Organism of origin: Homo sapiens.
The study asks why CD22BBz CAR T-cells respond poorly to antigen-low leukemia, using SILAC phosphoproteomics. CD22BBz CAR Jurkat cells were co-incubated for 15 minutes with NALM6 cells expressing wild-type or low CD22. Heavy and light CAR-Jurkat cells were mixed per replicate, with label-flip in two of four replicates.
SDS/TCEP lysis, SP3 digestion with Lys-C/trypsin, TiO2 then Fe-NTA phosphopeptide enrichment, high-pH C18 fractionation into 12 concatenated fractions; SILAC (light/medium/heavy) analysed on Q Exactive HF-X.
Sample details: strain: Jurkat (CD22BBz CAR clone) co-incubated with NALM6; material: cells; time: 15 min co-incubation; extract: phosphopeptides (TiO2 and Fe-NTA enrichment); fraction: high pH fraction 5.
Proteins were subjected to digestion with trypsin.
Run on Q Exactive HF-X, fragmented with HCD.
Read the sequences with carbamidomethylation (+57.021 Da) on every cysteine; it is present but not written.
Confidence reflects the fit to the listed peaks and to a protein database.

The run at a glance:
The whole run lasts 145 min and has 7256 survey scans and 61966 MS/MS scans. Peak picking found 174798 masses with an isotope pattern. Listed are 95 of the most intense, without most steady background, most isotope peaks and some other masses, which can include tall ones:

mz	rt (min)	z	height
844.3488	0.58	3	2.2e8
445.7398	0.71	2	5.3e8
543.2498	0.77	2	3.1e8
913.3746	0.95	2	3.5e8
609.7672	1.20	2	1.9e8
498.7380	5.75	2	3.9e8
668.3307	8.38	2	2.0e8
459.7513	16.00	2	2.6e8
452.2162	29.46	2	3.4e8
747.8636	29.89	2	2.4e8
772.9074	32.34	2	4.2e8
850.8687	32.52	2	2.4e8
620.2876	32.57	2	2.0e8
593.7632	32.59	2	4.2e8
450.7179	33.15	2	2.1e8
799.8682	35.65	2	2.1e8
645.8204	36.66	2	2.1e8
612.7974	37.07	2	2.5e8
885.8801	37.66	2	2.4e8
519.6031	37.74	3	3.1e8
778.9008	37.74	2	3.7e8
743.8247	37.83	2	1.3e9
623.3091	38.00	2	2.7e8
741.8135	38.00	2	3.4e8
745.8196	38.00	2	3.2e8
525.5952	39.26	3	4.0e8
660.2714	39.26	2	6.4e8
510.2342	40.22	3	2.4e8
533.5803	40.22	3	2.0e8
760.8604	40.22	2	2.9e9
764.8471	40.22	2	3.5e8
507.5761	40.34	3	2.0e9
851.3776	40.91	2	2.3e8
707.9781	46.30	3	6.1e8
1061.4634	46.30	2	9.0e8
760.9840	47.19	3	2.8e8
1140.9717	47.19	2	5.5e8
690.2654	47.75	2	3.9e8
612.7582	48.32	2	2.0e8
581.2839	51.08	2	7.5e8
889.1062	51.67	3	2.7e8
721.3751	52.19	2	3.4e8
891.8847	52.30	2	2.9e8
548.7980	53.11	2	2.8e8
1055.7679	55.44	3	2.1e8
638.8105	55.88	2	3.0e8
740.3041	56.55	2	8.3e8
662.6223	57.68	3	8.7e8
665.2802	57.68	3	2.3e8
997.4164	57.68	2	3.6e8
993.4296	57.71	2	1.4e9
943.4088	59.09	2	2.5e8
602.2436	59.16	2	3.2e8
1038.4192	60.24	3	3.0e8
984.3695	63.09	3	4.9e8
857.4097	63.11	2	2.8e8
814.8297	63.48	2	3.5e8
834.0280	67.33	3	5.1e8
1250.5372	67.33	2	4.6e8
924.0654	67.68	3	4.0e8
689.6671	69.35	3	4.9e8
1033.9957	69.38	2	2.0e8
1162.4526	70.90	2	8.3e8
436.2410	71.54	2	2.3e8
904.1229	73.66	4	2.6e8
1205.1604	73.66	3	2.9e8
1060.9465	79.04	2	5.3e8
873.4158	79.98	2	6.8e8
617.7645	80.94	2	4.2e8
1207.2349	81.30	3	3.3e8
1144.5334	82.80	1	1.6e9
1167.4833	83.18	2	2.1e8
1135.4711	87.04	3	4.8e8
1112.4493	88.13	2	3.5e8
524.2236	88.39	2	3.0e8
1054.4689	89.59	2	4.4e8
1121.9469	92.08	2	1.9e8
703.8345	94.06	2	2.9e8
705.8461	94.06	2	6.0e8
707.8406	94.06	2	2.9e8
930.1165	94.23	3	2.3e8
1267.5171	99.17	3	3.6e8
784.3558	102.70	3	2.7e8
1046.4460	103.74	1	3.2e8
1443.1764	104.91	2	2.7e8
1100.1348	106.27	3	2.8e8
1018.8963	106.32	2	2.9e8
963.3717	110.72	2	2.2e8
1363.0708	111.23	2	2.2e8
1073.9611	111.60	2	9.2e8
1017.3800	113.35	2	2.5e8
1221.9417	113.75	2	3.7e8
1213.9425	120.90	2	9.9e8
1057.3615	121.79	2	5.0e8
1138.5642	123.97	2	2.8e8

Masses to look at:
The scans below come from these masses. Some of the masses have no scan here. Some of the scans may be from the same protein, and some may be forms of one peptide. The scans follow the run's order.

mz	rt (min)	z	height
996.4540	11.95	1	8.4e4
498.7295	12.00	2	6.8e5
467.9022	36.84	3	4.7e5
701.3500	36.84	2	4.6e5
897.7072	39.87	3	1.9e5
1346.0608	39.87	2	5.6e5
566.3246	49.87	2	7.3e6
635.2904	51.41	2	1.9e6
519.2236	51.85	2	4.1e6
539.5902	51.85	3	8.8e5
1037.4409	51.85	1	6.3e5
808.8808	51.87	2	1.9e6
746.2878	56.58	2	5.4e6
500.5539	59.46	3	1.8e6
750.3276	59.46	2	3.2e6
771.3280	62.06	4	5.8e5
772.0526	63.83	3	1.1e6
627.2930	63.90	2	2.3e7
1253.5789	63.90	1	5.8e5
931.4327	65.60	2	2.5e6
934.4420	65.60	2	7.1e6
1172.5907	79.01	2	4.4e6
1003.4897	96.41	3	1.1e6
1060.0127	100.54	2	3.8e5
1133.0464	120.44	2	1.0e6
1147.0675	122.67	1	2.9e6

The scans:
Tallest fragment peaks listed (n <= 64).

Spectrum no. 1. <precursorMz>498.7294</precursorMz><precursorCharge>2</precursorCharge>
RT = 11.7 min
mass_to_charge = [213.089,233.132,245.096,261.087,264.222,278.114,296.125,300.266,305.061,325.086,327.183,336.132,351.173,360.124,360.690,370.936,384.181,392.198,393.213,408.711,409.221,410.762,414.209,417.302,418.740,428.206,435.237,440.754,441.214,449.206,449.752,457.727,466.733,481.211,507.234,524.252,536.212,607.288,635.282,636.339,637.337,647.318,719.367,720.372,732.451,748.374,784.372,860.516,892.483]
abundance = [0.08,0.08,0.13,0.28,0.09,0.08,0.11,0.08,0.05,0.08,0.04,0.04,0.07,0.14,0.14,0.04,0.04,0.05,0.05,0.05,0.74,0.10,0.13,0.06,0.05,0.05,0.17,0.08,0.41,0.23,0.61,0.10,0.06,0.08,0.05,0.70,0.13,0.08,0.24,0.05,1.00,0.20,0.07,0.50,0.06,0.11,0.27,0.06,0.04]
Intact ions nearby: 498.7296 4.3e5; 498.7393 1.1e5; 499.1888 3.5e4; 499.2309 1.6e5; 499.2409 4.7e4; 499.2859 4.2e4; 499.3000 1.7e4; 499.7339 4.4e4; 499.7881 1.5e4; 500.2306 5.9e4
Suggested sequence: DPM(ox)IDNNR(+6)
Certainty: 0.99
Source protein: Protein arginine N-methyltransferase 5 (PRMT5, O14744)
Peaks accounted for: 409.221 = y3 +NNR(+6); 524.252 = y4 +D; 637.337 = y5 +I; 784.372 = y6 +M(ox); 441.214 = y7++ +P; 213.089 = b2 +DP; 360.124 = b3 +M(ox); 392.198 = y3-NH3; 507.234 = y4-NH3; 720.372 = y6-CH4SO; 384.181 = y6-NH3++; 296.125 = b3-CH4SO; 466.733 = parent-CH4SO++; 245.096 = int PM(ox)

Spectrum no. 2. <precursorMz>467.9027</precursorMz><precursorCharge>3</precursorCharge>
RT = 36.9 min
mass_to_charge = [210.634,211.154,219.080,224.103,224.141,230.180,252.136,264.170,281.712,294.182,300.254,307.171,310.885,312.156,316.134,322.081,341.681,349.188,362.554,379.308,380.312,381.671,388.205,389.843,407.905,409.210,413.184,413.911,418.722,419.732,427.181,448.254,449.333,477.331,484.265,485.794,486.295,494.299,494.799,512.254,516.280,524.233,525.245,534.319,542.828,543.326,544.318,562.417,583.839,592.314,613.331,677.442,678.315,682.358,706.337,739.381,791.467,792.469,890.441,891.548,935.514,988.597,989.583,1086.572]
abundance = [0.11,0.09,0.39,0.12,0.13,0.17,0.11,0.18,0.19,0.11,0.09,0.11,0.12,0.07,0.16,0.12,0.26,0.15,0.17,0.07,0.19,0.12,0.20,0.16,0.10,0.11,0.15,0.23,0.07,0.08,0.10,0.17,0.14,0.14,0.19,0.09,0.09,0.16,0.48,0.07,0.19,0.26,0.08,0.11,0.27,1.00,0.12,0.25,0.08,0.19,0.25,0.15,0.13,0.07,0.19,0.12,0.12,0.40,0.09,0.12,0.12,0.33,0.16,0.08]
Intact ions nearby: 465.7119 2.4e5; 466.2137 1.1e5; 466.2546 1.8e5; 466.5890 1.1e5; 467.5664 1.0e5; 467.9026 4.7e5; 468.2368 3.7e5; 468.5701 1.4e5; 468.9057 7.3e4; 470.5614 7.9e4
Suggested sequence: M(ox)APPVDDLS(ph)PK(+4)K(+4)
Certainty: 0.99
Source protein: PHD finger protein 3 (PHF3, Q92576)
Peaks accounted for: 380.312 = y3 +PK(+4)K(+4); 890.441 = y7; 1086.572 = y9 +PV; 592.314 = y10++ +P; 219.080 = b2 +M(ox)A; 316.134 = b3 +P; 413.184 = b4 +P; 512.254 = b5 +V; 449.333 = y4-H3PO4; 562.417 = y5-H3PO4; 281.712 = y5-H3PO4++; 677.442 = y6-H3PO4; 792.469 = y7-H3PO4; 891.548 = y8-H3PO4; 988.597 = y9-H3PO4; 494.799 = y9-H3PO4++; 543.326 = y10-H3PO4++; 252.136 = b3-CH4SO; 349.188 = b4-CH4SO; 448.254 = b5-CH4SO; 678.315 = b7-CH4SO; 230.180 = int PK(+4); 294.182 = int PPV; 312.156 = int PVD; 409.210 = int PPVD; 427.181 = int PVDD; 524.233 = int PPVDD

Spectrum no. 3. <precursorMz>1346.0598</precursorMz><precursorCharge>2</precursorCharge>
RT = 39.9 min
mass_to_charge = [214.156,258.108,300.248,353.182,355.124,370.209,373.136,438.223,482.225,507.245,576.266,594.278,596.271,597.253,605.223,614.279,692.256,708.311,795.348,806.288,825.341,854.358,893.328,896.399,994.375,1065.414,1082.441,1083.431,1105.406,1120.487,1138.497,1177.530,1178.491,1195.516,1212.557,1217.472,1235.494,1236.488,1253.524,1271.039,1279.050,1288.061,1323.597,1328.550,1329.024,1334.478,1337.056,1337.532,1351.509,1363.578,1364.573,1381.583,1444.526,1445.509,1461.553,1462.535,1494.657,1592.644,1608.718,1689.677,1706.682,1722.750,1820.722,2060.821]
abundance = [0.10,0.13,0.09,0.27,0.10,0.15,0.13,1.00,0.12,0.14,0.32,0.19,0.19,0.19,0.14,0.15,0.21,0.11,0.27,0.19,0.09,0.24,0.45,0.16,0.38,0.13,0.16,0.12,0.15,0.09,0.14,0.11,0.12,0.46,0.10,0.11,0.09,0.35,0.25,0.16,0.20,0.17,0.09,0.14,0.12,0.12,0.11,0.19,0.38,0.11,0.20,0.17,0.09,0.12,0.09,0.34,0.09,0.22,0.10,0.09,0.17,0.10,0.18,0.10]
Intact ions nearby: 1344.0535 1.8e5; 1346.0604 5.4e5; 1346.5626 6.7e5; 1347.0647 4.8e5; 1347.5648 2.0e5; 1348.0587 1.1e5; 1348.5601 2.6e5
Suggested sequence: QLQEDQENNLQDNQTSNSS(ph)PCR(+6)
Certainty: 0.99
Source protein: PHD finger protein 3 (PHF3, Q92576)
Peaks accounted for: 438.223 = y3 +PCR(+6); 605.223 = y4 +S(ph); 692.256 = y5 +S; 806.288 = y6 +N; 893.328 = y7 +S; 994.375 = y8 +T; 1236.488 = y10 +NQ; 1351.509 = y11 +D; 1592.644 = y13 +LQ; 1706.682 = y14 +N; 1820.722 = y15 +N; 370.209 = b3 +QLQ; 614.279 = b5 +ED; 1212.557 = b10; 507.245 = y4-H3PO4; 594.278 = y5-H3PO4; 708.311 = y6-H3PO4; 795.348 = y7-H3PO4; 896.399 = y8-H3PO4; 1105.406 = y9-NH3; 1138.497 = y10-H3PO4; 1253.524 = y11-H3PO4; 1334.478 = y11-NH3; 1381.583 = y12-H3PO4; 1461.553 = y12-H2O; 1462.535 = y12-NH3; 1494.657 = y13-H3PO4; 1608.718 = y14-H3PO4; 1689.677 = y14-NH3; 1722.750 = y15-H3PO4; 2060.821 = y17-NH3; 353.182 = b3-NH3; 482.225 = b4-NH3; 596.271 = b5-H2O; 597.253 = b5-NH3; 854.358 = b7-NH3; 1082.441 = b9-NH3; 1195.516 = b10-NH3; 1323.597 = b11-NH3; 214.156 = a2; 1337.056 = parent-H2O++; 1337.532 = parent-NH3++; 258.108 = int QE; 355.124 = int QED-H2O; 373.136 = int QED

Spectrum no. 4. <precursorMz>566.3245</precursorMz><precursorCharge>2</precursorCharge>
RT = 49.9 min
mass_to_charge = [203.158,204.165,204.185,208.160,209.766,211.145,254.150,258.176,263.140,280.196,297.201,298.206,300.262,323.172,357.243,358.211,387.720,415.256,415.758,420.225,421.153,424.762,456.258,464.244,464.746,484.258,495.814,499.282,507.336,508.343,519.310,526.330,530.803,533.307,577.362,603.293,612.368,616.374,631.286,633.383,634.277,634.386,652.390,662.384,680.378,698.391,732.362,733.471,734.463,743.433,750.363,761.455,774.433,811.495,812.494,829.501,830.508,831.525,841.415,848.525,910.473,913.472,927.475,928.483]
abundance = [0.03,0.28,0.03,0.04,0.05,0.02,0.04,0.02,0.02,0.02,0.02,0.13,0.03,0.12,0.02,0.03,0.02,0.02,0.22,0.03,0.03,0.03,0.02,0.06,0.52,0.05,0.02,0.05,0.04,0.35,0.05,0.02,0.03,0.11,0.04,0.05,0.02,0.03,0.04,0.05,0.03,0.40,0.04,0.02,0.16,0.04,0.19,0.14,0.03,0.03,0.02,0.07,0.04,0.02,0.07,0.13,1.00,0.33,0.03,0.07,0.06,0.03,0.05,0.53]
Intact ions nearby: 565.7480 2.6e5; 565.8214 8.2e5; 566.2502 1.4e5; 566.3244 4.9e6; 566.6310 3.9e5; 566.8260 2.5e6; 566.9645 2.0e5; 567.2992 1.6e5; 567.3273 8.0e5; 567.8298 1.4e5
Suggested sequence: AK(+4)PVGS(ph)PLFK(+4)
Certainty: 0.99
Source protein: PHD finger protein 3 (PHF3, Q92576)
Peaks accounted for: 298.206 = y2 +FK(+4); 508.343 = y4 +PL; 732.362 = y6 +GS(ph); 928.483 = y8 +PV; 464.746 = y8++; 530.803 = y9++ +K(+4); 204.165 = b2 +AK(+4); 280.196 = y2-H2O; 577.362 = y5-H3PO4; 634.386 = y6-H3PO4; 830.508 = y8-H3PO4; 910.473 = y8-H2O; 415.758 = y8-H3PO4++; 526.330 = b6-H3PO4; 211.145 = int PL; 254.150 = int PVG; 358.211 = int PLF; 631.286 = int PVGS(ph)PL

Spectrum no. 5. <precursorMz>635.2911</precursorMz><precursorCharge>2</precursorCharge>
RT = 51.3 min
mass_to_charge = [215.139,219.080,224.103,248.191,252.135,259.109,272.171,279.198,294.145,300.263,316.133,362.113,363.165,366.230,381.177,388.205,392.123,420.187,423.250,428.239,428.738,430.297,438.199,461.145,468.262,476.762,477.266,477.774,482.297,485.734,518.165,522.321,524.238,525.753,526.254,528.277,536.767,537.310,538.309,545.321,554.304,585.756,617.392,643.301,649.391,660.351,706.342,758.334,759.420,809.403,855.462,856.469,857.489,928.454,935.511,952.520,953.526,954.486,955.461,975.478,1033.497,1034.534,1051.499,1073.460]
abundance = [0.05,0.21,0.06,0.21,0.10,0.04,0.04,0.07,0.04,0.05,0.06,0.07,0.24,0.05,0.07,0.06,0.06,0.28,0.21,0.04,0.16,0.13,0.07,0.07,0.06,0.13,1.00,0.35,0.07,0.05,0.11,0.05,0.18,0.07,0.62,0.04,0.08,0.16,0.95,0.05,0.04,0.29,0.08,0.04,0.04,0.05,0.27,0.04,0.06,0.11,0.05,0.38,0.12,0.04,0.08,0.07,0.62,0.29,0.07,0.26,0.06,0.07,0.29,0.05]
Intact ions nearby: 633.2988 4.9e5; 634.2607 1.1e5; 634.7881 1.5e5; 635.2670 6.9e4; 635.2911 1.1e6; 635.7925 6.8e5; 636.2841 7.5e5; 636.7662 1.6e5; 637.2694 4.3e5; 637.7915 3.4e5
Against scan 2, the neutral mass is about 132.12 Da lighter. The peaks in common include that scan's b2 and b3. Moved by the same mass, divided by the ion's charge: that scan's y3 to 248.191 (y2 here), y7 to 758.334 (y6 here), y10++ to 526.254 (y9++ here).
Suggested sequence: M(ox)APPVDDLS(ph)PK(+4)
Certainty: 0.99
Source protein: PHD finger protein 3 (PHF3, Q92576)
Peaks accounted for: 248.191 = y2 +PK(+4); 528.277 = y4 +LS(ph); 643.301 = y5 +D; 758.334 = y6 +D; 1051.499 = y9 +PPV; 526.254 = y9++; 219.080 = b2 +M(ox)A; 316.133 = b3 +P; 430.297 = y4-H3PO4; 545.321 = y5-H3PO4; 660.351 = y6-H3PO4; 759.420 = y7-H3PO4; 856.469 = y8-H3PO4; 428.738 = y8-H3PO4++; 953.526 = y9-H3PO4; 1033.497 = y9-H2O; 477.266 = y9-H3PO4++; 252.135 = b3-CH4SO; 524.238 = int PPVDD

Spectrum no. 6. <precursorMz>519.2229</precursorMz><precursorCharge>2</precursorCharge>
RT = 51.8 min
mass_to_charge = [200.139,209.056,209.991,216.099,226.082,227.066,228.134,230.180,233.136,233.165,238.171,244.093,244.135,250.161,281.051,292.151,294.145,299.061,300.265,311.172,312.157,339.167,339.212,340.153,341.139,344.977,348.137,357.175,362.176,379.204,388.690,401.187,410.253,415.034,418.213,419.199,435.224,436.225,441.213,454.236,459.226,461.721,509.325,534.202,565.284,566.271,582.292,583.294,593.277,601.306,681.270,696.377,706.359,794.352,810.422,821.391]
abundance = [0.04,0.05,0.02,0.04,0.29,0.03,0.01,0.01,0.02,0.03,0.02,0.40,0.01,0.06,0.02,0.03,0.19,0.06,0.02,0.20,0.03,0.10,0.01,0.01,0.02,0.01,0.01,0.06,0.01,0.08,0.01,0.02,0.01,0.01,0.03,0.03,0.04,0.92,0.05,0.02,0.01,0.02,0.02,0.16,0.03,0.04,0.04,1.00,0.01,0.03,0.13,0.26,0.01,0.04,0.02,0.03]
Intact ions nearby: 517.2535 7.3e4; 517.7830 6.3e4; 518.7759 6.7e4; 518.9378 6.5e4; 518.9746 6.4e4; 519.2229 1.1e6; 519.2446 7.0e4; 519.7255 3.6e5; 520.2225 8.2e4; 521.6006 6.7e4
Suggested sequence: ENIFGES(ph)R(+6)
Certainty: 0.99
Source protein: Protein kinase C delta type (PRKCD, Q05655)
Peaks accounted for: 348.137 = y2 +S(ph)R(+6); 534.202 = y4 +GE; 681.270 = y5 +F; 341.139 = y5++; 794.352 = y6 +I; 244.093 = b2 +EN; 357.175 = b3 +I; 250.161 = y2-H3PO4; 379.204 = y3-H3PO4; 436.225 = y4-H3PO4; 583.294 = y5-H3PO4; 292.151 = y5-H3PO4++; 696.377 = y6-H3PO4; 810.422 = y7-H3PO4; 226.082 = b2-H2O; 227.066 = b2-NH3; 339.167 = b3-H2O; 340.153 = b3-NH3; 216.099 = a2; 200.139 = int NI-CO; 228.134 = int NI

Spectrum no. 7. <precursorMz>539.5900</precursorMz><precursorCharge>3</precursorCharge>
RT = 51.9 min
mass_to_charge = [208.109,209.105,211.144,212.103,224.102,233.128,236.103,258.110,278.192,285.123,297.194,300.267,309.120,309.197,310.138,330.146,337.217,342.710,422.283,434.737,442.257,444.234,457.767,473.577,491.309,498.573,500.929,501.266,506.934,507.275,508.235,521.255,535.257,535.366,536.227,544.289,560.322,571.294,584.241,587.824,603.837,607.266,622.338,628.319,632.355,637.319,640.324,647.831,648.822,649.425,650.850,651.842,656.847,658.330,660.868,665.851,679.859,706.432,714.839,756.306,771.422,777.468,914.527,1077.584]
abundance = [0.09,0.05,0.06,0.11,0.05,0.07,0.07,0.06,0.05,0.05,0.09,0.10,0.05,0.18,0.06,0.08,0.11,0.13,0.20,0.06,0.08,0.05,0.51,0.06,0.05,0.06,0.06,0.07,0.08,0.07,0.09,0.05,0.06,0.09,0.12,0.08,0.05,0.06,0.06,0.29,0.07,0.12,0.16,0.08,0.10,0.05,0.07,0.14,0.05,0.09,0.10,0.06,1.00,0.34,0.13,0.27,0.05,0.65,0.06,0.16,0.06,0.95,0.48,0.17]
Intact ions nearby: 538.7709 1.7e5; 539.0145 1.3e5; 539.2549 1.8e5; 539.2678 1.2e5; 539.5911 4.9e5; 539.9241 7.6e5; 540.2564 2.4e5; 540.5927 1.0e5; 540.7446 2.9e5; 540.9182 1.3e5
Suggested sequence: STSS(ph)PYHAGNLLQR(+6)
Certainty: 0.95
Source protein: Inactive tyrosine-protein kinase PEAK1 (PEAK1, Q9H792)
Peaks accounted for: 309.197 = y2 +QR(+6); 422.283 = y3 +L; 535.366 = y4 +L; 706.432 = y6 +GN; 777.468 = y7 +A; 914.527 = y8 +H; 457.767 = y8++; 1077.584 = y9 +Y; 587.824 = y10++ +P; 714.839 = y12++ +SS(ph); 622.338 = y11-H3PO4++; 665.851 = y12-H3PO4++; 258.110 = b3-H2O; 506.934 = parent-H3PO4+++; 209.105 = int HA

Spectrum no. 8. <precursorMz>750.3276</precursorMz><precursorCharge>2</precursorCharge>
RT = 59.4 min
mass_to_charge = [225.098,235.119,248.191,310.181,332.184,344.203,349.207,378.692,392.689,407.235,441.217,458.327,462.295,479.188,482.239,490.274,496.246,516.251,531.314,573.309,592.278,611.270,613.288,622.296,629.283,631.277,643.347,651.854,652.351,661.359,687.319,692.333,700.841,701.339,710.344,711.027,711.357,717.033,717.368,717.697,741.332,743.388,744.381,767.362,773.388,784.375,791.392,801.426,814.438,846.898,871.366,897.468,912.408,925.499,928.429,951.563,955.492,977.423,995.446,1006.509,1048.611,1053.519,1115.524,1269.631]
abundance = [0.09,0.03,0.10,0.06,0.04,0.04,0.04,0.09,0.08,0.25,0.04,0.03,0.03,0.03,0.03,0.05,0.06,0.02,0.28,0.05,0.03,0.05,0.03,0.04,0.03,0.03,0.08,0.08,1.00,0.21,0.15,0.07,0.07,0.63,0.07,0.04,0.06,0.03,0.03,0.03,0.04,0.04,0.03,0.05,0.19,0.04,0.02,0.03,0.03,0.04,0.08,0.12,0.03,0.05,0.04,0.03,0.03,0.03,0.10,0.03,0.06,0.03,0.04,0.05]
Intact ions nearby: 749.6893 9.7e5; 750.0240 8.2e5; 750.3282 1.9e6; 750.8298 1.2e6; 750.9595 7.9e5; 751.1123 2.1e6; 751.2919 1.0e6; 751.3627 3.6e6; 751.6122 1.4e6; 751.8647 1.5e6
Suggested sequence: WR(+6)LS(ph)PGET(ph)PER(+6)
Certainty: 0.99
Source protein: Phostensin (PPP1R18, Q6NYC8)
Peaks accounted for: 310.181 = y2 +ER(+6); 407.235 = y3 +P; 871.366 = y7; 349.207 = b2 +WR(+6); 462.295 = b3 +L; 912.408 = b7; 490.274 = y4-H3PO4; 773.388 = y7-H3PO4; 332.184 = b2-NH3; 531.314 = b4-H3PO4; 814.438 = b7-H3PO4; 995.446 = b8-H3PO4; 701.339 = parent-H3PO4++

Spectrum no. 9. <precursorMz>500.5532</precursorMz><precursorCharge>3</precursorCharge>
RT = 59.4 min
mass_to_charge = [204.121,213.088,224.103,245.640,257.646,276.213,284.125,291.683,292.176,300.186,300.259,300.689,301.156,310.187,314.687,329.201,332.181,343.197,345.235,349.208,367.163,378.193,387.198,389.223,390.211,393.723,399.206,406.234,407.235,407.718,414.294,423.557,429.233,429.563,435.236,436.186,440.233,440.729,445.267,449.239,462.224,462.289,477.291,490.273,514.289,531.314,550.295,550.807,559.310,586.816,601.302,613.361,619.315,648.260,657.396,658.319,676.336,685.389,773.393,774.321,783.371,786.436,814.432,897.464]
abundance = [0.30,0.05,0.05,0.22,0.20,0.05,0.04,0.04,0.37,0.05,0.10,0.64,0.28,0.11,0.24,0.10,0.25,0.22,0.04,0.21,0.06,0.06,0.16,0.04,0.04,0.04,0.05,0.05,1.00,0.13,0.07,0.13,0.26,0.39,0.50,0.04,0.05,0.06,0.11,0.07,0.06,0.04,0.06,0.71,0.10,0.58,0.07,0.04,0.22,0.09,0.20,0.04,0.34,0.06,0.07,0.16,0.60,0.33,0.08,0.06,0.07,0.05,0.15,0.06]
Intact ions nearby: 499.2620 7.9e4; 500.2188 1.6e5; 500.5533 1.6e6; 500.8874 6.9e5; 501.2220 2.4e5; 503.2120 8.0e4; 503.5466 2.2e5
Same neutral mass as scan 8, at another charge and at about the same time. The peaks in common include that scan's b2, b3, y2 and y3.
Suggested sequence: WR(+6)LS(ph)PGET(ph)PER(+6)
Certainty: 0.99
Source protein: Phostensin (PPP1R18, Q6NYC8)
Peaks accounted for: 310.187 = y2 +ER(+6); 407.235 = y3 +P; 204.121 = y3++; 774.321 = y6 +GET(ph); 436.186 = y7++ +P; 349.208 = b2 +WR(+6); 462.289 = b3 +L; 783.371 = b6 +S(ph)PG; 292.176 = y2-H2O; 389.223 = y3-H2O; 390.211 = y3-NH3; 490.273 = y4-H3PO4; 245.640 = y4-H3PO4++; 619.315 = y5-H3PO4; 676.336 = y6-H3PO4; 773.393 = y7-H3PO4; 387.198 = y7-H3PO4++; 332.181 = b2-NH3; 445.267 = b3-NH3; 531.314 = b4-H3PO4; 314.687 = b5-H3PO4++; 685.389 = b6-H3PO4; 343.197 = b6-H3PO4++; 814.432 = b7-H3PO4; 407.718 = b7-H3PO4++; 276.213 = int R(+6)L; 284.125 = int PGE

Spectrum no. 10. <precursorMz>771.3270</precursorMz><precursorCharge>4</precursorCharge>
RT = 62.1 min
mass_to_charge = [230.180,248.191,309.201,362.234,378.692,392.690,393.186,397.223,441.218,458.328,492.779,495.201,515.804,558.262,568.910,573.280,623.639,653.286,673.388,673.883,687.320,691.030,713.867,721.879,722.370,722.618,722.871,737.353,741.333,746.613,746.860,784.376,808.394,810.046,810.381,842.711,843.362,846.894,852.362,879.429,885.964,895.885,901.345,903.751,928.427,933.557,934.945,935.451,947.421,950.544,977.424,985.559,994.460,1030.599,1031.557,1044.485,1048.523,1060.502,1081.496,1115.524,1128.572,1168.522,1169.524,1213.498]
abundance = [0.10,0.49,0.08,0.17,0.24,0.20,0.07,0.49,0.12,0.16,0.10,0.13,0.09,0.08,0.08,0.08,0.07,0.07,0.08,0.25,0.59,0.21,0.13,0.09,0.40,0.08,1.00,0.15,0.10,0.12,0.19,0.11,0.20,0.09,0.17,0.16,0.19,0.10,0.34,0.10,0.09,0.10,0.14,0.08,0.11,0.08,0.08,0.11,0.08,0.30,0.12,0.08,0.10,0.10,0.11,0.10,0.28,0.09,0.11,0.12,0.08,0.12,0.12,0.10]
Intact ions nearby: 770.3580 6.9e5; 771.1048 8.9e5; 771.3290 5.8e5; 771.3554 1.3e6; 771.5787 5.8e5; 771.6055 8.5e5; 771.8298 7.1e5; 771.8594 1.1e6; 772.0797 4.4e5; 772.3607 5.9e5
Suggested sequence: LSHEDDHILEDAGS(ph)SDISSDAACTNPNK(+4)
Certainty: 0.65
Alternative assignments: LSHEDDHILEDAGSS(ph)DISSDAACTNPNK(+4) - 0.20
Source protein: PHD finger protein 3 (PHF3, Q92576)
Fragments explained for the leading candidate: 362.234 = y3 +PNK(+4); 737.353 = y6 +CTN; 808.394 = y7 +A; 879.429 = y8 +A; 994.460 = y9 +D; 1081.496 = y10 +S; 1168.522 = y11 +S; 947.421 = b8; 1060.502 = b9 +L; 901.345 = b16++; 977.424 = y9-NH3; 852.362 = b16-H3PO4++; 1169.524 = y11 M+1

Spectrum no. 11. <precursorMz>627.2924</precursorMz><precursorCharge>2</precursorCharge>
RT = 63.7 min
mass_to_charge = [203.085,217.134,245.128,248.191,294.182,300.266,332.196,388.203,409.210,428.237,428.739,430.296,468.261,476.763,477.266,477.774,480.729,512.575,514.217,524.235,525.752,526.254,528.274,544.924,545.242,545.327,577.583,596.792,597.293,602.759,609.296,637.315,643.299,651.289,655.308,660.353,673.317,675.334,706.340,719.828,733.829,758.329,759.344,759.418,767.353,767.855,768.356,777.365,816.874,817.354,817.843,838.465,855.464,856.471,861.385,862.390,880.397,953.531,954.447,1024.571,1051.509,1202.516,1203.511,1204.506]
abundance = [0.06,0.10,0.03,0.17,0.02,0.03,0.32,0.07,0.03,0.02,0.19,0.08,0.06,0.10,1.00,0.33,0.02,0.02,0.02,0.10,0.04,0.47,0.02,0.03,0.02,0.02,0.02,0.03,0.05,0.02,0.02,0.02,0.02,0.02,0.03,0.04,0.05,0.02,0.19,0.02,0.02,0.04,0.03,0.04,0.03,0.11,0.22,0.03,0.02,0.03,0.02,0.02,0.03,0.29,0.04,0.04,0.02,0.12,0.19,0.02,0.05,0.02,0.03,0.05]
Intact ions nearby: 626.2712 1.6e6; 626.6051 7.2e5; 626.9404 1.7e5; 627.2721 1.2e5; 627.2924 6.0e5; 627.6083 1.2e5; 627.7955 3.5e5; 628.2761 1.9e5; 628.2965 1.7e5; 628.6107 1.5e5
Compared with scan 5, the neutral mass is about 16.00 Da lighter. The peaks in common include that scan's y2, y4, y5, y6, y9 and y9++. Moved by the same mass: scan 5's b2 to 203.085.
Suggested sequence: MAPPVDDLS(ph)PK(+4)
Certainty: 0.99
Source protein: PHD finger protein 3 (PHF3, Q92576)
Peaks accounted for: 248.191 = y2 +PK(+4); 528.274 = y4 +LS(ph); 643.299 = y5 +D; 758.329 = y6 +D; 954.447 = y8 +PV; 1051.509 = y9 +P; 526.254 = y9++; 203.085 = b2 +MA; 430.296 = y4-H3PO4; 545.327 = y5-H3PO4; 660.353 = y6-H3PO4; 759.418 = y7-H3PO4; 856.471 = y8-H3PO4; 428.739 = y8-H3PO4++; 953.531 = y9-H3PO4; 477.266 = y9-H3PO4++; 1024.571 = y10-H3PO4; 294.182 = int PPV; 409.210 = int PPVD; 524.235 = int PPVDD

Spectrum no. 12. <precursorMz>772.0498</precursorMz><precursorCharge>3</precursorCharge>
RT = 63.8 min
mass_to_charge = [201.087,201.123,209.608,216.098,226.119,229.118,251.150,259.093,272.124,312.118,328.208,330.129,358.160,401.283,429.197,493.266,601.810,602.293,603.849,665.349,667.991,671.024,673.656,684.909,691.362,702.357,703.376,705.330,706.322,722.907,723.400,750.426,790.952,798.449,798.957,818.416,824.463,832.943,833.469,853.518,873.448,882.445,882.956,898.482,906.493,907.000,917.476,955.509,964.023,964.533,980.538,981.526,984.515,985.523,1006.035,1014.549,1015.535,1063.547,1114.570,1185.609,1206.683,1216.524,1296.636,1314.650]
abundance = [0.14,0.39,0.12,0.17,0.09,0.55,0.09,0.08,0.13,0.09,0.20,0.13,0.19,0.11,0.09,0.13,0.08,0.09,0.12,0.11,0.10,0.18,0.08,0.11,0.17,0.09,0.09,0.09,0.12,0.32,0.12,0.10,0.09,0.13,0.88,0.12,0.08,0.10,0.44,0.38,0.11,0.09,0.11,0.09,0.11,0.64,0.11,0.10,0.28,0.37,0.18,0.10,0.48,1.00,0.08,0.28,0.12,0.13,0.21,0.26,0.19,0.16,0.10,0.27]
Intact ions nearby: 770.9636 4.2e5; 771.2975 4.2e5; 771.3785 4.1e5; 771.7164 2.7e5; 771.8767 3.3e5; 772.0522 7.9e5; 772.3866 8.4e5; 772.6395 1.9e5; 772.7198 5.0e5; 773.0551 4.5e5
Suggested sequence: TSTNFS(ph)PMR(+6)PQQPNLQHLK(+4)
Certainty: 0.99
Source protein: PHD finger protein 3 (PHF3, Q92576)
Peaks accounted for: 401.283 = y3 +HLK(+4); 853.518 = y7; 1206.683 = y10 +PQQ; 603.849 = y10++; 684.909 = y11++ +R(+6); 750.426 = y12++ +M; 798.957 = y13++ +P; 882.445 = y14++ +S(ph); 1063.547 = y17++ +TNF; 964.533 = y8-NH3; 833.469 = y14-H3PO4++; 873.448 = y14-H2O++; 907.000 = y15-H3PO4++; 964.023 = y16-H3PO4++; 1014.549 = y17-H3PO4++; 272.124 = b3-H2O

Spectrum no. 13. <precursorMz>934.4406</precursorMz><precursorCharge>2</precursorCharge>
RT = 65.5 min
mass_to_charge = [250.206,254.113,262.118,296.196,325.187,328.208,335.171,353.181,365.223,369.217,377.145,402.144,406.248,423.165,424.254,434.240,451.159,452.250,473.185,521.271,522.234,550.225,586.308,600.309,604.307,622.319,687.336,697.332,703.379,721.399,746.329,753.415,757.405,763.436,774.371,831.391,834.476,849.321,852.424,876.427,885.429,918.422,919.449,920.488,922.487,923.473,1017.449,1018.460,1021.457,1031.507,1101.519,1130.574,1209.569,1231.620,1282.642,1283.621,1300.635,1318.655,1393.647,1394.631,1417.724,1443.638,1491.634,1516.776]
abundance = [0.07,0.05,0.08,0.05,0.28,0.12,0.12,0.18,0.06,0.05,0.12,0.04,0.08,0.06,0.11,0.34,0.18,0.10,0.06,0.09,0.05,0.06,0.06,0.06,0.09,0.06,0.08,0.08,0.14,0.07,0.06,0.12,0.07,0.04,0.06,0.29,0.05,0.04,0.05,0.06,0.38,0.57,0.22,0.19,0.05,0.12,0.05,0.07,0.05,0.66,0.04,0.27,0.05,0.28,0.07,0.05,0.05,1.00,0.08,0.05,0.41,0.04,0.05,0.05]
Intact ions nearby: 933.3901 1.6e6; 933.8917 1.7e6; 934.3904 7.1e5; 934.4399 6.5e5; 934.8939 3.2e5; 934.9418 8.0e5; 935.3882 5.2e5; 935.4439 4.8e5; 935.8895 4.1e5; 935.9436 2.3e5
Suggested sequence: SS(ph)PVVSTVLSGSSGSSSTR(+6)
Certainty: 0.85
Alternative assignments: S(ph)SPVVSTVLSGSSGSSSTR(+6) - 0.10
Source protein: Protein transport protein Sec24B (SEC24B, O95487)
Fragments explained for the leading candidate: 369.217 = y3 +STR(+6); 600.309 = y6 +GSS; 687.336 = y7 +S; 774.371 = y8 +S; 831.391 = y9 +G; 918.422 = y10 +S; 1031.507 = y11 +L; 1130.574 = y12 +V; 1231.620 = y13 +T; 1318.655 = y14 +S; 1417.724 = y15 +V; 451.159 = b4; 550.225 = b5 +V; 1300.635 = y14-H2O; 254.113 = b3-H3PO4; 353.181 = b4-H3PO4; 452.250 = b5-H3PO4; 1394.631 = b15-H2O; 423.165 = a4; 522.234 = a5; 296.196 = int PVV

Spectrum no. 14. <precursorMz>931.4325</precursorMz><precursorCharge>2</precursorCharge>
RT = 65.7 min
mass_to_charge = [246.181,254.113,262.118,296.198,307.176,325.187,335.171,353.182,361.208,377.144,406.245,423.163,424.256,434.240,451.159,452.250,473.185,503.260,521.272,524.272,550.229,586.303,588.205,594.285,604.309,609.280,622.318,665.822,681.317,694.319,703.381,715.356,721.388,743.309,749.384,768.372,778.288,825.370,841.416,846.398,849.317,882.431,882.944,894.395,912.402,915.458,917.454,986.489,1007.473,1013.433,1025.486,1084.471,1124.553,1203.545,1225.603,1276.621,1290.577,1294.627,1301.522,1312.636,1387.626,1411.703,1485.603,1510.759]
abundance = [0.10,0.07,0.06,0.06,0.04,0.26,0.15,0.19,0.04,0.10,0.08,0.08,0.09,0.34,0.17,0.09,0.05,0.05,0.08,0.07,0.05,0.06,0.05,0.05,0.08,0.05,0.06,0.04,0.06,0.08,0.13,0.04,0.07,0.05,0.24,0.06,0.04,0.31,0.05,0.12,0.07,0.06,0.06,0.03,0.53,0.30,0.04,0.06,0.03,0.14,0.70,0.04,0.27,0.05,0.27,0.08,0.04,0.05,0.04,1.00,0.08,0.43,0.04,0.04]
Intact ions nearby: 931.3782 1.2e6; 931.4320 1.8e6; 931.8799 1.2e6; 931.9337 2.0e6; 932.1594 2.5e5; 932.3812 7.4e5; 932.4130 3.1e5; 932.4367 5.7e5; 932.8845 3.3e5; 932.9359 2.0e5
Compared with scan 13, this peptide measures about 6.02 Da lighter. Shared peaks include that scan's b4 and b5. Shifted by that mass: scan 13's y6 to 594.285, y7 to 681.317, y9 to 825.370, y10 to 912.402, y11 to 1025.486.
Suggested sequence: SS(ph)PVVSTVLSGSSGSSSTR
Certainty: 0.80
Alternative assignments: S(ph)SPVVSTVLSGSSGSSSTR - 0.15
Source protein: Protein transport protein Sec24B (SEC24B, O95487)
Fragments explained for the leading candidate: 594.285 = y6; 681.317 = y7 +S; 825.370 = y9 +GS; 912.402 = y10 +S; 1025.486 = y11 +L; 1124.553 = y12 +V; 1225.603 = y13 +T; 1312.636 = y14 +S; 1411.703 = y15 +V; 1510.759 = y16 +V; 451.159 = b4; 550.229 = b5 +V; 894.395 = y10-H2O; 1007.473 = y11-H2O; 1294.627 = y14-H2O; 254.113 = b3-H3PO4; 353.182 = b4-H3PO4; 452.250 = b5-H3PO4; 423.163 = a4; 296.198 = int PVV

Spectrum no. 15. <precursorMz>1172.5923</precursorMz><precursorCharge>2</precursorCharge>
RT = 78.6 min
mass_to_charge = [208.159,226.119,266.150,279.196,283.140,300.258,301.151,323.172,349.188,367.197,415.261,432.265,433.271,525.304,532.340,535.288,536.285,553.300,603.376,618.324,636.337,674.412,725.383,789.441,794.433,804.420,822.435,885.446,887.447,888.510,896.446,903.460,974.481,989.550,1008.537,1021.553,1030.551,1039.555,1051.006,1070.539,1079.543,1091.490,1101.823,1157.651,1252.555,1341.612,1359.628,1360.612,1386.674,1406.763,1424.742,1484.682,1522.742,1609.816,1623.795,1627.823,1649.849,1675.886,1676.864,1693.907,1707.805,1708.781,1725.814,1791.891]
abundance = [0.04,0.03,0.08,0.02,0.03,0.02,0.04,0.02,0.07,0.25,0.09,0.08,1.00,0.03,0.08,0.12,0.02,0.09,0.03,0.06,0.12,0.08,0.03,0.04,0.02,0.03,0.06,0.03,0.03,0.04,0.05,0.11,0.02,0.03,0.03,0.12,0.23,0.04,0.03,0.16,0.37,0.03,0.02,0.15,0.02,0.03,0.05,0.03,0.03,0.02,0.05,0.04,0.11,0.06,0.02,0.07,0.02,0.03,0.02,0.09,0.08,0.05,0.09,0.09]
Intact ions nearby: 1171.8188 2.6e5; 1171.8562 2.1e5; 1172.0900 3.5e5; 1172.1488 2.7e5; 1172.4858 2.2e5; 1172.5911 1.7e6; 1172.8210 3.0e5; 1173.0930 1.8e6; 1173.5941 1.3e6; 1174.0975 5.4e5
Suggested sequence: SVPPATPATPTS(ph)PATVDAAVPGAGK(+4)
Certainty: 0.90
Alternative assignments: SVPPATPATPT(ph)SPATVDAAVPGAGK(+4) - 0.05
Source protein: Phostensin (PPP1R18, Q6NYC8)
Fragments explained for the leading candidate: 208.159 = y2 +GK(+4); 279.196 = y3 +A; 433.271 = y5 +PG; 532.340 = y6 +V; 603.376 = y7 +A; 674.412 = y8 +A; 789.441 = y9 +D; 888.510 = y10 +V; 989.550 = y11 +T; 1157.651 = y13 +PA; 1522.742 = y16 +PTS(ph); 1623.795 = y17 +T; 1791.891 = y19 +PA; 896.446 = y19++; 1079.543 = y23++; 553.300 = b6; 822.435 = b9 +PAT; 1693.907 = y19-H3PO4; 887.447 = y19-H2O++; 1030.551 = y23-H3PO4++; 1070.539 = y23-H2O++; 266.150 = b3-H2O; 535.288 = b6-H2O; 804.420 = b9-H2O; 525.304 = a6; 226.119 = int PGA; 283.140 = int PGAG; 367.197 = int PPAT

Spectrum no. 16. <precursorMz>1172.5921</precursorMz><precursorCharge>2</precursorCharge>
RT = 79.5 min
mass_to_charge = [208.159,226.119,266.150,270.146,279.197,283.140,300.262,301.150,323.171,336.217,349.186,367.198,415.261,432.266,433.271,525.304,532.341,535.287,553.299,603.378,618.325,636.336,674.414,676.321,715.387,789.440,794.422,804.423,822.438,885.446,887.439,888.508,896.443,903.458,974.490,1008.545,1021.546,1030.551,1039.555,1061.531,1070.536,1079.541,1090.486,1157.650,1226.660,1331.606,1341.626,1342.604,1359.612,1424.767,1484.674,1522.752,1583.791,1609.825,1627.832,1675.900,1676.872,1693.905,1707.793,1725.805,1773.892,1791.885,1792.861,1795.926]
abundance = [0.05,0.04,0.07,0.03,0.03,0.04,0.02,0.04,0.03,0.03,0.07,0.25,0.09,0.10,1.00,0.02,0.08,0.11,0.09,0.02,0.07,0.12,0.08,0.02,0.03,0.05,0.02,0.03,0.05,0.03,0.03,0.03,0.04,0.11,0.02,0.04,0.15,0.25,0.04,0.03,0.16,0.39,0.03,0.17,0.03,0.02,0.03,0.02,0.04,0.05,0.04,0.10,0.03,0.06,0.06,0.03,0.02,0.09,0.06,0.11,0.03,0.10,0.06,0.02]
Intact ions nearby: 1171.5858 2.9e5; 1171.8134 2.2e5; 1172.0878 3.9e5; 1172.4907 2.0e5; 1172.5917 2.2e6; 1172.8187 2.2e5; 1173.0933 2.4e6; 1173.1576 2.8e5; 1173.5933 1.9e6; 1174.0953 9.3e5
The same precursor as scan 15. Recurring here: that scan's y8, y9, y10, y13, y16, y19, y19++ and y23++.
Suggested sequence: SVPPATPATPTS(ph)PATVDAAVPGAGK(+4)
Certainty: 0.95
Source protein: Phostensin (PPP1R18, Q6NYC8)
Peaks accounted for: 208.159 = y2 +GK(+4); 279.197 = y3 +A; 336.217 = y4 +G; 433.271 = y5 +P; 532.341 = y6 +V; 603.378 = y7 +A; 674.414 = y8 +A; 789.440 = y9 +D; 888.508 = y10 +V; 1157.650 = y13 +PAT; 1522.752 = y16 +PTS(ph); 1791.885 = y19 +PAT; 896.443 = y19++; 1079.541 = y23++; 553.299 = b6; 822.438 = b9 +PAT; 1226.660 = y14-H3PO4; 1424.767 = y16-H3PO4; 1693.905 = y19-H3PO4; 1773.892 = y19-H2O; 887.439 = y19-H2O++; 1030.551 = y23-H3PO4++; 1070.536 = y23-H2O++; 266.150 = b3-H2O; 535.287 = b6-H2O; 804.423 = b9-H2O; 525.304 = a6; 226.119 = int PGA; 270.146 = int PAT; 283.140 = int PGAG; 367.198 = int PPAT

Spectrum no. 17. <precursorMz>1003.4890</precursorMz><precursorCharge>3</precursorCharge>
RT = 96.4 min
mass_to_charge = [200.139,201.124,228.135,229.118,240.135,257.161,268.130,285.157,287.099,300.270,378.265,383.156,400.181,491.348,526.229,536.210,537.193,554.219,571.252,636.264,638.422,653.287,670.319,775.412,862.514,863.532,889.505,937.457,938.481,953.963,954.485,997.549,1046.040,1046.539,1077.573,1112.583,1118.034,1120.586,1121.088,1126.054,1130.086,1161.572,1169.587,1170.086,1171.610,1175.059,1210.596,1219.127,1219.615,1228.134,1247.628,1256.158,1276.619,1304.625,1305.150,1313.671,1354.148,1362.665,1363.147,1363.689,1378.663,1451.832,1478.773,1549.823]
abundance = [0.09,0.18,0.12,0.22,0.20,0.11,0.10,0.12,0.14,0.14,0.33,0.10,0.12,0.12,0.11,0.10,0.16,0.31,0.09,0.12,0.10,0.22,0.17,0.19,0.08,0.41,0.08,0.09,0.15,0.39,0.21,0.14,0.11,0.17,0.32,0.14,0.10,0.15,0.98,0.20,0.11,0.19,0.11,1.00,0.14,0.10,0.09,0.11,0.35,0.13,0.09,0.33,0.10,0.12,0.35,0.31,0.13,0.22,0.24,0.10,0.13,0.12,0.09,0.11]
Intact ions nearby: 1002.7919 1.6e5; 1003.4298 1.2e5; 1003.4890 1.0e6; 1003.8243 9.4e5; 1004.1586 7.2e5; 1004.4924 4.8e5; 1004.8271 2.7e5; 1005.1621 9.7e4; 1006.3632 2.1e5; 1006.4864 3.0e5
Suggested sequence: GNIDGNVSCSENLVANTAR(+6)S(ph)PQFINLK(+4)
Certainty: 0.90
Alternative assignments: GNIDGNVSCSENLVANT(ph)AR(+6)SPQFINLK(+4) - 0.10
Source protein: PHD finger protein 3 (PHF3, Q92576)
Fragments explained for the leading candidate: 378.265 = y3 +NLK(+4); 491.348 = y4 +I; 638.422 = y5 +F; 863.532 = y7 +PQ; 1478.773 = y12; 1549.823 = y13 +A; 775.412 = y13++; 1046.539 = y18++; 1170.086 = y20++ +SC; 1219.615 = y21++ +V; 1276.619 = y22++ +N; 1305.150 = y23++ +G; 1362.665 = y24++ +D; 285.157 = b3 +GNI; 400.181 = b4 +D; 571.252 = b6 +GN; 670.319 = b7 +V; 1451.832 = y13-H3PO4; 997.549 = y18-H3PO4++; 1077.573 = y19-H3PO4++; 1118.034 = y19-NH3++; 1121.088 = y20-H3PO4++; 1161.572 = y20-NH3++; 1210.596 = y21-H2O++; 1256.158 = y23-H3PO4++; 1313.671 = y24-H3PO4++; 1354.148 = y24-NH3++; 268.130 = b3-NH3; 383.156 = b4-NH3; 554.219 = b6-NH3; 653.287 = b7-NH3; 257.161 = a3; 200.139 = int NI-CO; 201.124 = int ID-CO; 228.135 = int NI; 229.118 = int ID; 287.099 = int DGN

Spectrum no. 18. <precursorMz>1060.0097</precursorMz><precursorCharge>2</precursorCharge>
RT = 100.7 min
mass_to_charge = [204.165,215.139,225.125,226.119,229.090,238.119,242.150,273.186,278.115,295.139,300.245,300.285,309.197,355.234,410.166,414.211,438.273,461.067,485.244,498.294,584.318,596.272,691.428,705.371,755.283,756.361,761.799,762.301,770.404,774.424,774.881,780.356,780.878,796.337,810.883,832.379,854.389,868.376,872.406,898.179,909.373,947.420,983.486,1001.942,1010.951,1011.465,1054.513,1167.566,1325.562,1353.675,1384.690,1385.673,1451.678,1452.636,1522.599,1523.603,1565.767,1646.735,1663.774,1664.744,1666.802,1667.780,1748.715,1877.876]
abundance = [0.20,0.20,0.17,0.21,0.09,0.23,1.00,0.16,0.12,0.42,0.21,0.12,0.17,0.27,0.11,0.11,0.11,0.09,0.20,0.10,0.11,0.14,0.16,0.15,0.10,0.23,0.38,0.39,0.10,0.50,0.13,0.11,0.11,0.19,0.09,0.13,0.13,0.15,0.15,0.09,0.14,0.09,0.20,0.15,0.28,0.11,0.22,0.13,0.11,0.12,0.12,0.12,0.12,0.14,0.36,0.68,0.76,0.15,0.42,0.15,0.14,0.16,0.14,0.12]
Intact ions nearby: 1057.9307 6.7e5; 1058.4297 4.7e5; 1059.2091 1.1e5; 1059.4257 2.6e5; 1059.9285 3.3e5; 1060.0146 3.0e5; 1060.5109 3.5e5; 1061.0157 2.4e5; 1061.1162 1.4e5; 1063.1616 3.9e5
Suggested sequence: LQITPDSNGEQFSS(ph)LIQR(+6)
Certainty: 0.30
Alternative assignments: LQITPDSNGEQFS(ph)SLIQR(+6) - 0.30
Source protein: E3 ubiquitin-protein ligase NEDD4-like (NEDD4L, Q96PU5), if the peptide is right
Fragments explained for the leading candidate: 309.197 = y2 +QR(+6); 1451.678 = y12; 832.379 = y14++ +PD; 1877.876 = y16 +IT; 242.150 = b2 +LQ; 355.234 = b3 +I; 691.428 = y6-H3PO4; 1353.675 = y12-H3PO4; 1565.767 = y14-H3PO4; 1646.735 = y14-NH3; 1666.802 = y15-H3PO4; 225.125 = b2-NH3; 438.273 = b4-H2O

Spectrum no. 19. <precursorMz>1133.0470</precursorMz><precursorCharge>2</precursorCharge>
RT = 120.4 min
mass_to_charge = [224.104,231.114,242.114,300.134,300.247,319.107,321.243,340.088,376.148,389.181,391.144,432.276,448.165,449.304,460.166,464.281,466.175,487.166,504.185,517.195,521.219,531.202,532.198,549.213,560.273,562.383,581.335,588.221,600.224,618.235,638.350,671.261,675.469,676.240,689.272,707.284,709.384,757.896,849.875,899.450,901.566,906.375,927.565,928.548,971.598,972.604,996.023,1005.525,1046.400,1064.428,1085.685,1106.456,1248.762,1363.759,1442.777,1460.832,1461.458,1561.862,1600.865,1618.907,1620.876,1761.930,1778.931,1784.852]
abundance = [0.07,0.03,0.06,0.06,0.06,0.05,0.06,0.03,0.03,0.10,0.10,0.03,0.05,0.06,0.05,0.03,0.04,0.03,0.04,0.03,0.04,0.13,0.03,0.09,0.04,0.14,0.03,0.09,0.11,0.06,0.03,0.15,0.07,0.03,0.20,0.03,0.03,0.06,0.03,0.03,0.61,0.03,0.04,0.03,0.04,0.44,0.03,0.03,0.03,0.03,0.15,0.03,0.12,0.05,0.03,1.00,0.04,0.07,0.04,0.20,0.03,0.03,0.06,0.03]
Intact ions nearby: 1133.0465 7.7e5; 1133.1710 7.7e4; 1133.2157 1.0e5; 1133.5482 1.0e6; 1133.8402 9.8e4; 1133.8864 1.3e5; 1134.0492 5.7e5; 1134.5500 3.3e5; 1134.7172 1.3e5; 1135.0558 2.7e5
Suggested sequence: AS(ph)TFCGTPDYIAPEILQGLK(+4)
Certainty: 0.75
Alternative assignments: AST(ph)FCGTPDYIAPEILQGLK(+4) - 0.25
Source protein: Protein kinase C delta type (PRKCD, Q05655)
Fragments explained for the leading candidate: 321.243 = y3 +GLK(+4); 449.304 = y4 +Q; 562.383 = y5 +L; 675.469 = y6 +I; 901.566 = y8 +PE; 972.604 = y9 +A; 1085.685 = y10 +I; 1248.762 = y11 +Y; 1363.759 = y12 +D; 1460.832 = y13 +P; 1561.862 = y14 +T; 1618.907 = y15 +G; 1778.931 = y16 +C; 340.088 = b3 +AS(ph)T; 487.166 = b4 +F; 432.276 = y4-NH3; 1600.865 = y15-H2O; 1761.930 = y16-NH3; 1005.525 = y18-NH3++; 242.114 = b3-H3PO4; 389.181 = b4-H3PO4; 549.213 = b5-H3PO4; 707.284 = b7-H3PO4; 319.107 = int CGT; 376.148 = int PDY; 466.175 = int TFCG; 560.273 = int PDYIA; 638.350 = int PEILQG

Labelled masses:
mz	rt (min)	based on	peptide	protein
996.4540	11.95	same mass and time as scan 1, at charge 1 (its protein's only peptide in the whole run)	DPM(ox)IDNNR(+6)	PRMT5 (rests on one peptide)
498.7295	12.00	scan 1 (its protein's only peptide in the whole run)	DPM(ox)IDNNR(+6)	PRMT5 (rests on one peptide)
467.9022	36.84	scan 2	M(ox)APPVDDLS(ph)PK(+4)K(+4)	PHF3
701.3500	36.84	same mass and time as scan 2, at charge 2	M(ox)APPVDDLS(ph)PK(+4)K(+4)	PHF3
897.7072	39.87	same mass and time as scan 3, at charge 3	QLQEDQENNLQDNQTSNSS(ph)PCR(+6)	PHF3
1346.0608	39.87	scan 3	QLQEDQENNLQDNQTSNSS(ph)PCR(+6)	PHF3
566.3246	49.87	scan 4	AK(+4)PVGS(ph)PLFK(+4)	PHF3
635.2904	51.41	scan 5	M(ox)APPVDDLS(ph)PK(+4)	PHF3
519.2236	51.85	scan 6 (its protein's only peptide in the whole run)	ENIFGES(ph)R(+6)	PRKCD (rests on one peptide)
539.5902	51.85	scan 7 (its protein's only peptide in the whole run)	STSS(ph)PYHAGNLLQR(+6)	PEAK1 (rests on one peptide)
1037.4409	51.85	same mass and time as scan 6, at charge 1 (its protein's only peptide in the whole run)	ENIFGES(ph)R(+6)	PRKCD (rests on one peptide)
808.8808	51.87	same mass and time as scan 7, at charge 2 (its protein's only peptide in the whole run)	STSS(ph)PYHAGNLLQR(+6)	PEAK1 (rests on one peptide)
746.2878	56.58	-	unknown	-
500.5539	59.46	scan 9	WR(+6)LS(ph)PGET(ph)PER(+6)	PPP1R18
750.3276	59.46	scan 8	WR(+6)LS(ph)PGET(ph)PER(+6)	PPP1R18
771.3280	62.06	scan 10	LSHEDDHILEDAGS(ph)SDISSDAACTNPNK(+4) (site uncertain)	PHF3
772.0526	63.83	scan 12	TSTNFS(ph)PMR(+6)PQQPNLQHLK(+4)	PHF3
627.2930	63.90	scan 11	MAPPVDDLS(ph)PK(+4)	PHF3
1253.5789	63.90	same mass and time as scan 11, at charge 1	MAPPVDDLS(ph)PK(+4)	PHF3
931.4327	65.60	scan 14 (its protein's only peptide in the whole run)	SS(ph)PVVSTVLSGSSGSSSTR (site uncertain)	SEC24B (rests on one peptide)
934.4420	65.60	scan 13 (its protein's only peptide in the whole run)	SS(ph)PVVSTVLSGSSGSSSTR(+6) (site uncertain)	SEC24B (rests on one peptide)
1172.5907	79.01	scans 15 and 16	SVPPATPATPTS(ph)PATVDAAVPGAGK(+4)	PPP1R18
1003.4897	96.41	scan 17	GNIDGNVSCSENLVANTAR(+6)S(ph)PQFINLK(+4) (site uncertain)	PHF3
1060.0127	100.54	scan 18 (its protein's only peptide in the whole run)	LQITPDSNGEQFSS(ph)LIQR(+6) (only a guess)	NEDD4L, if the peptide is right (rests on one peptide)
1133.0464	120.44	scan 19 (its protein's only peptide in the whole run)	AS(ph)TFCGTPDYIAPEILQGLK(+4) (site uncertain)	PRKCD (rests on one peptide)
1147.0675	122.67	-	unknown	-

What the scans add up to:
- Scans 2, 3, 4, 5, 10, 11, 12 and 17: 7 peptides of PHD finger protein 3 (PHF3, Q92576). These scans cover residues 278-287, 328-355, 1125-1136, 1596-1617, 1623-1649 and 1791-1809 of its 2039 residues.
- Scans 6 and 19: 2 peptides of Protein kinase C delta type (PRKCD, Q05655). These scans cover residues 497-524 of its 676 residues.
- Scans 8, 9, 15 and 16: 2 peptides of Phostensin (PPP1R18, Q6NYC8). These scans cover residues 192-202 and 479-503 of its 613 residues.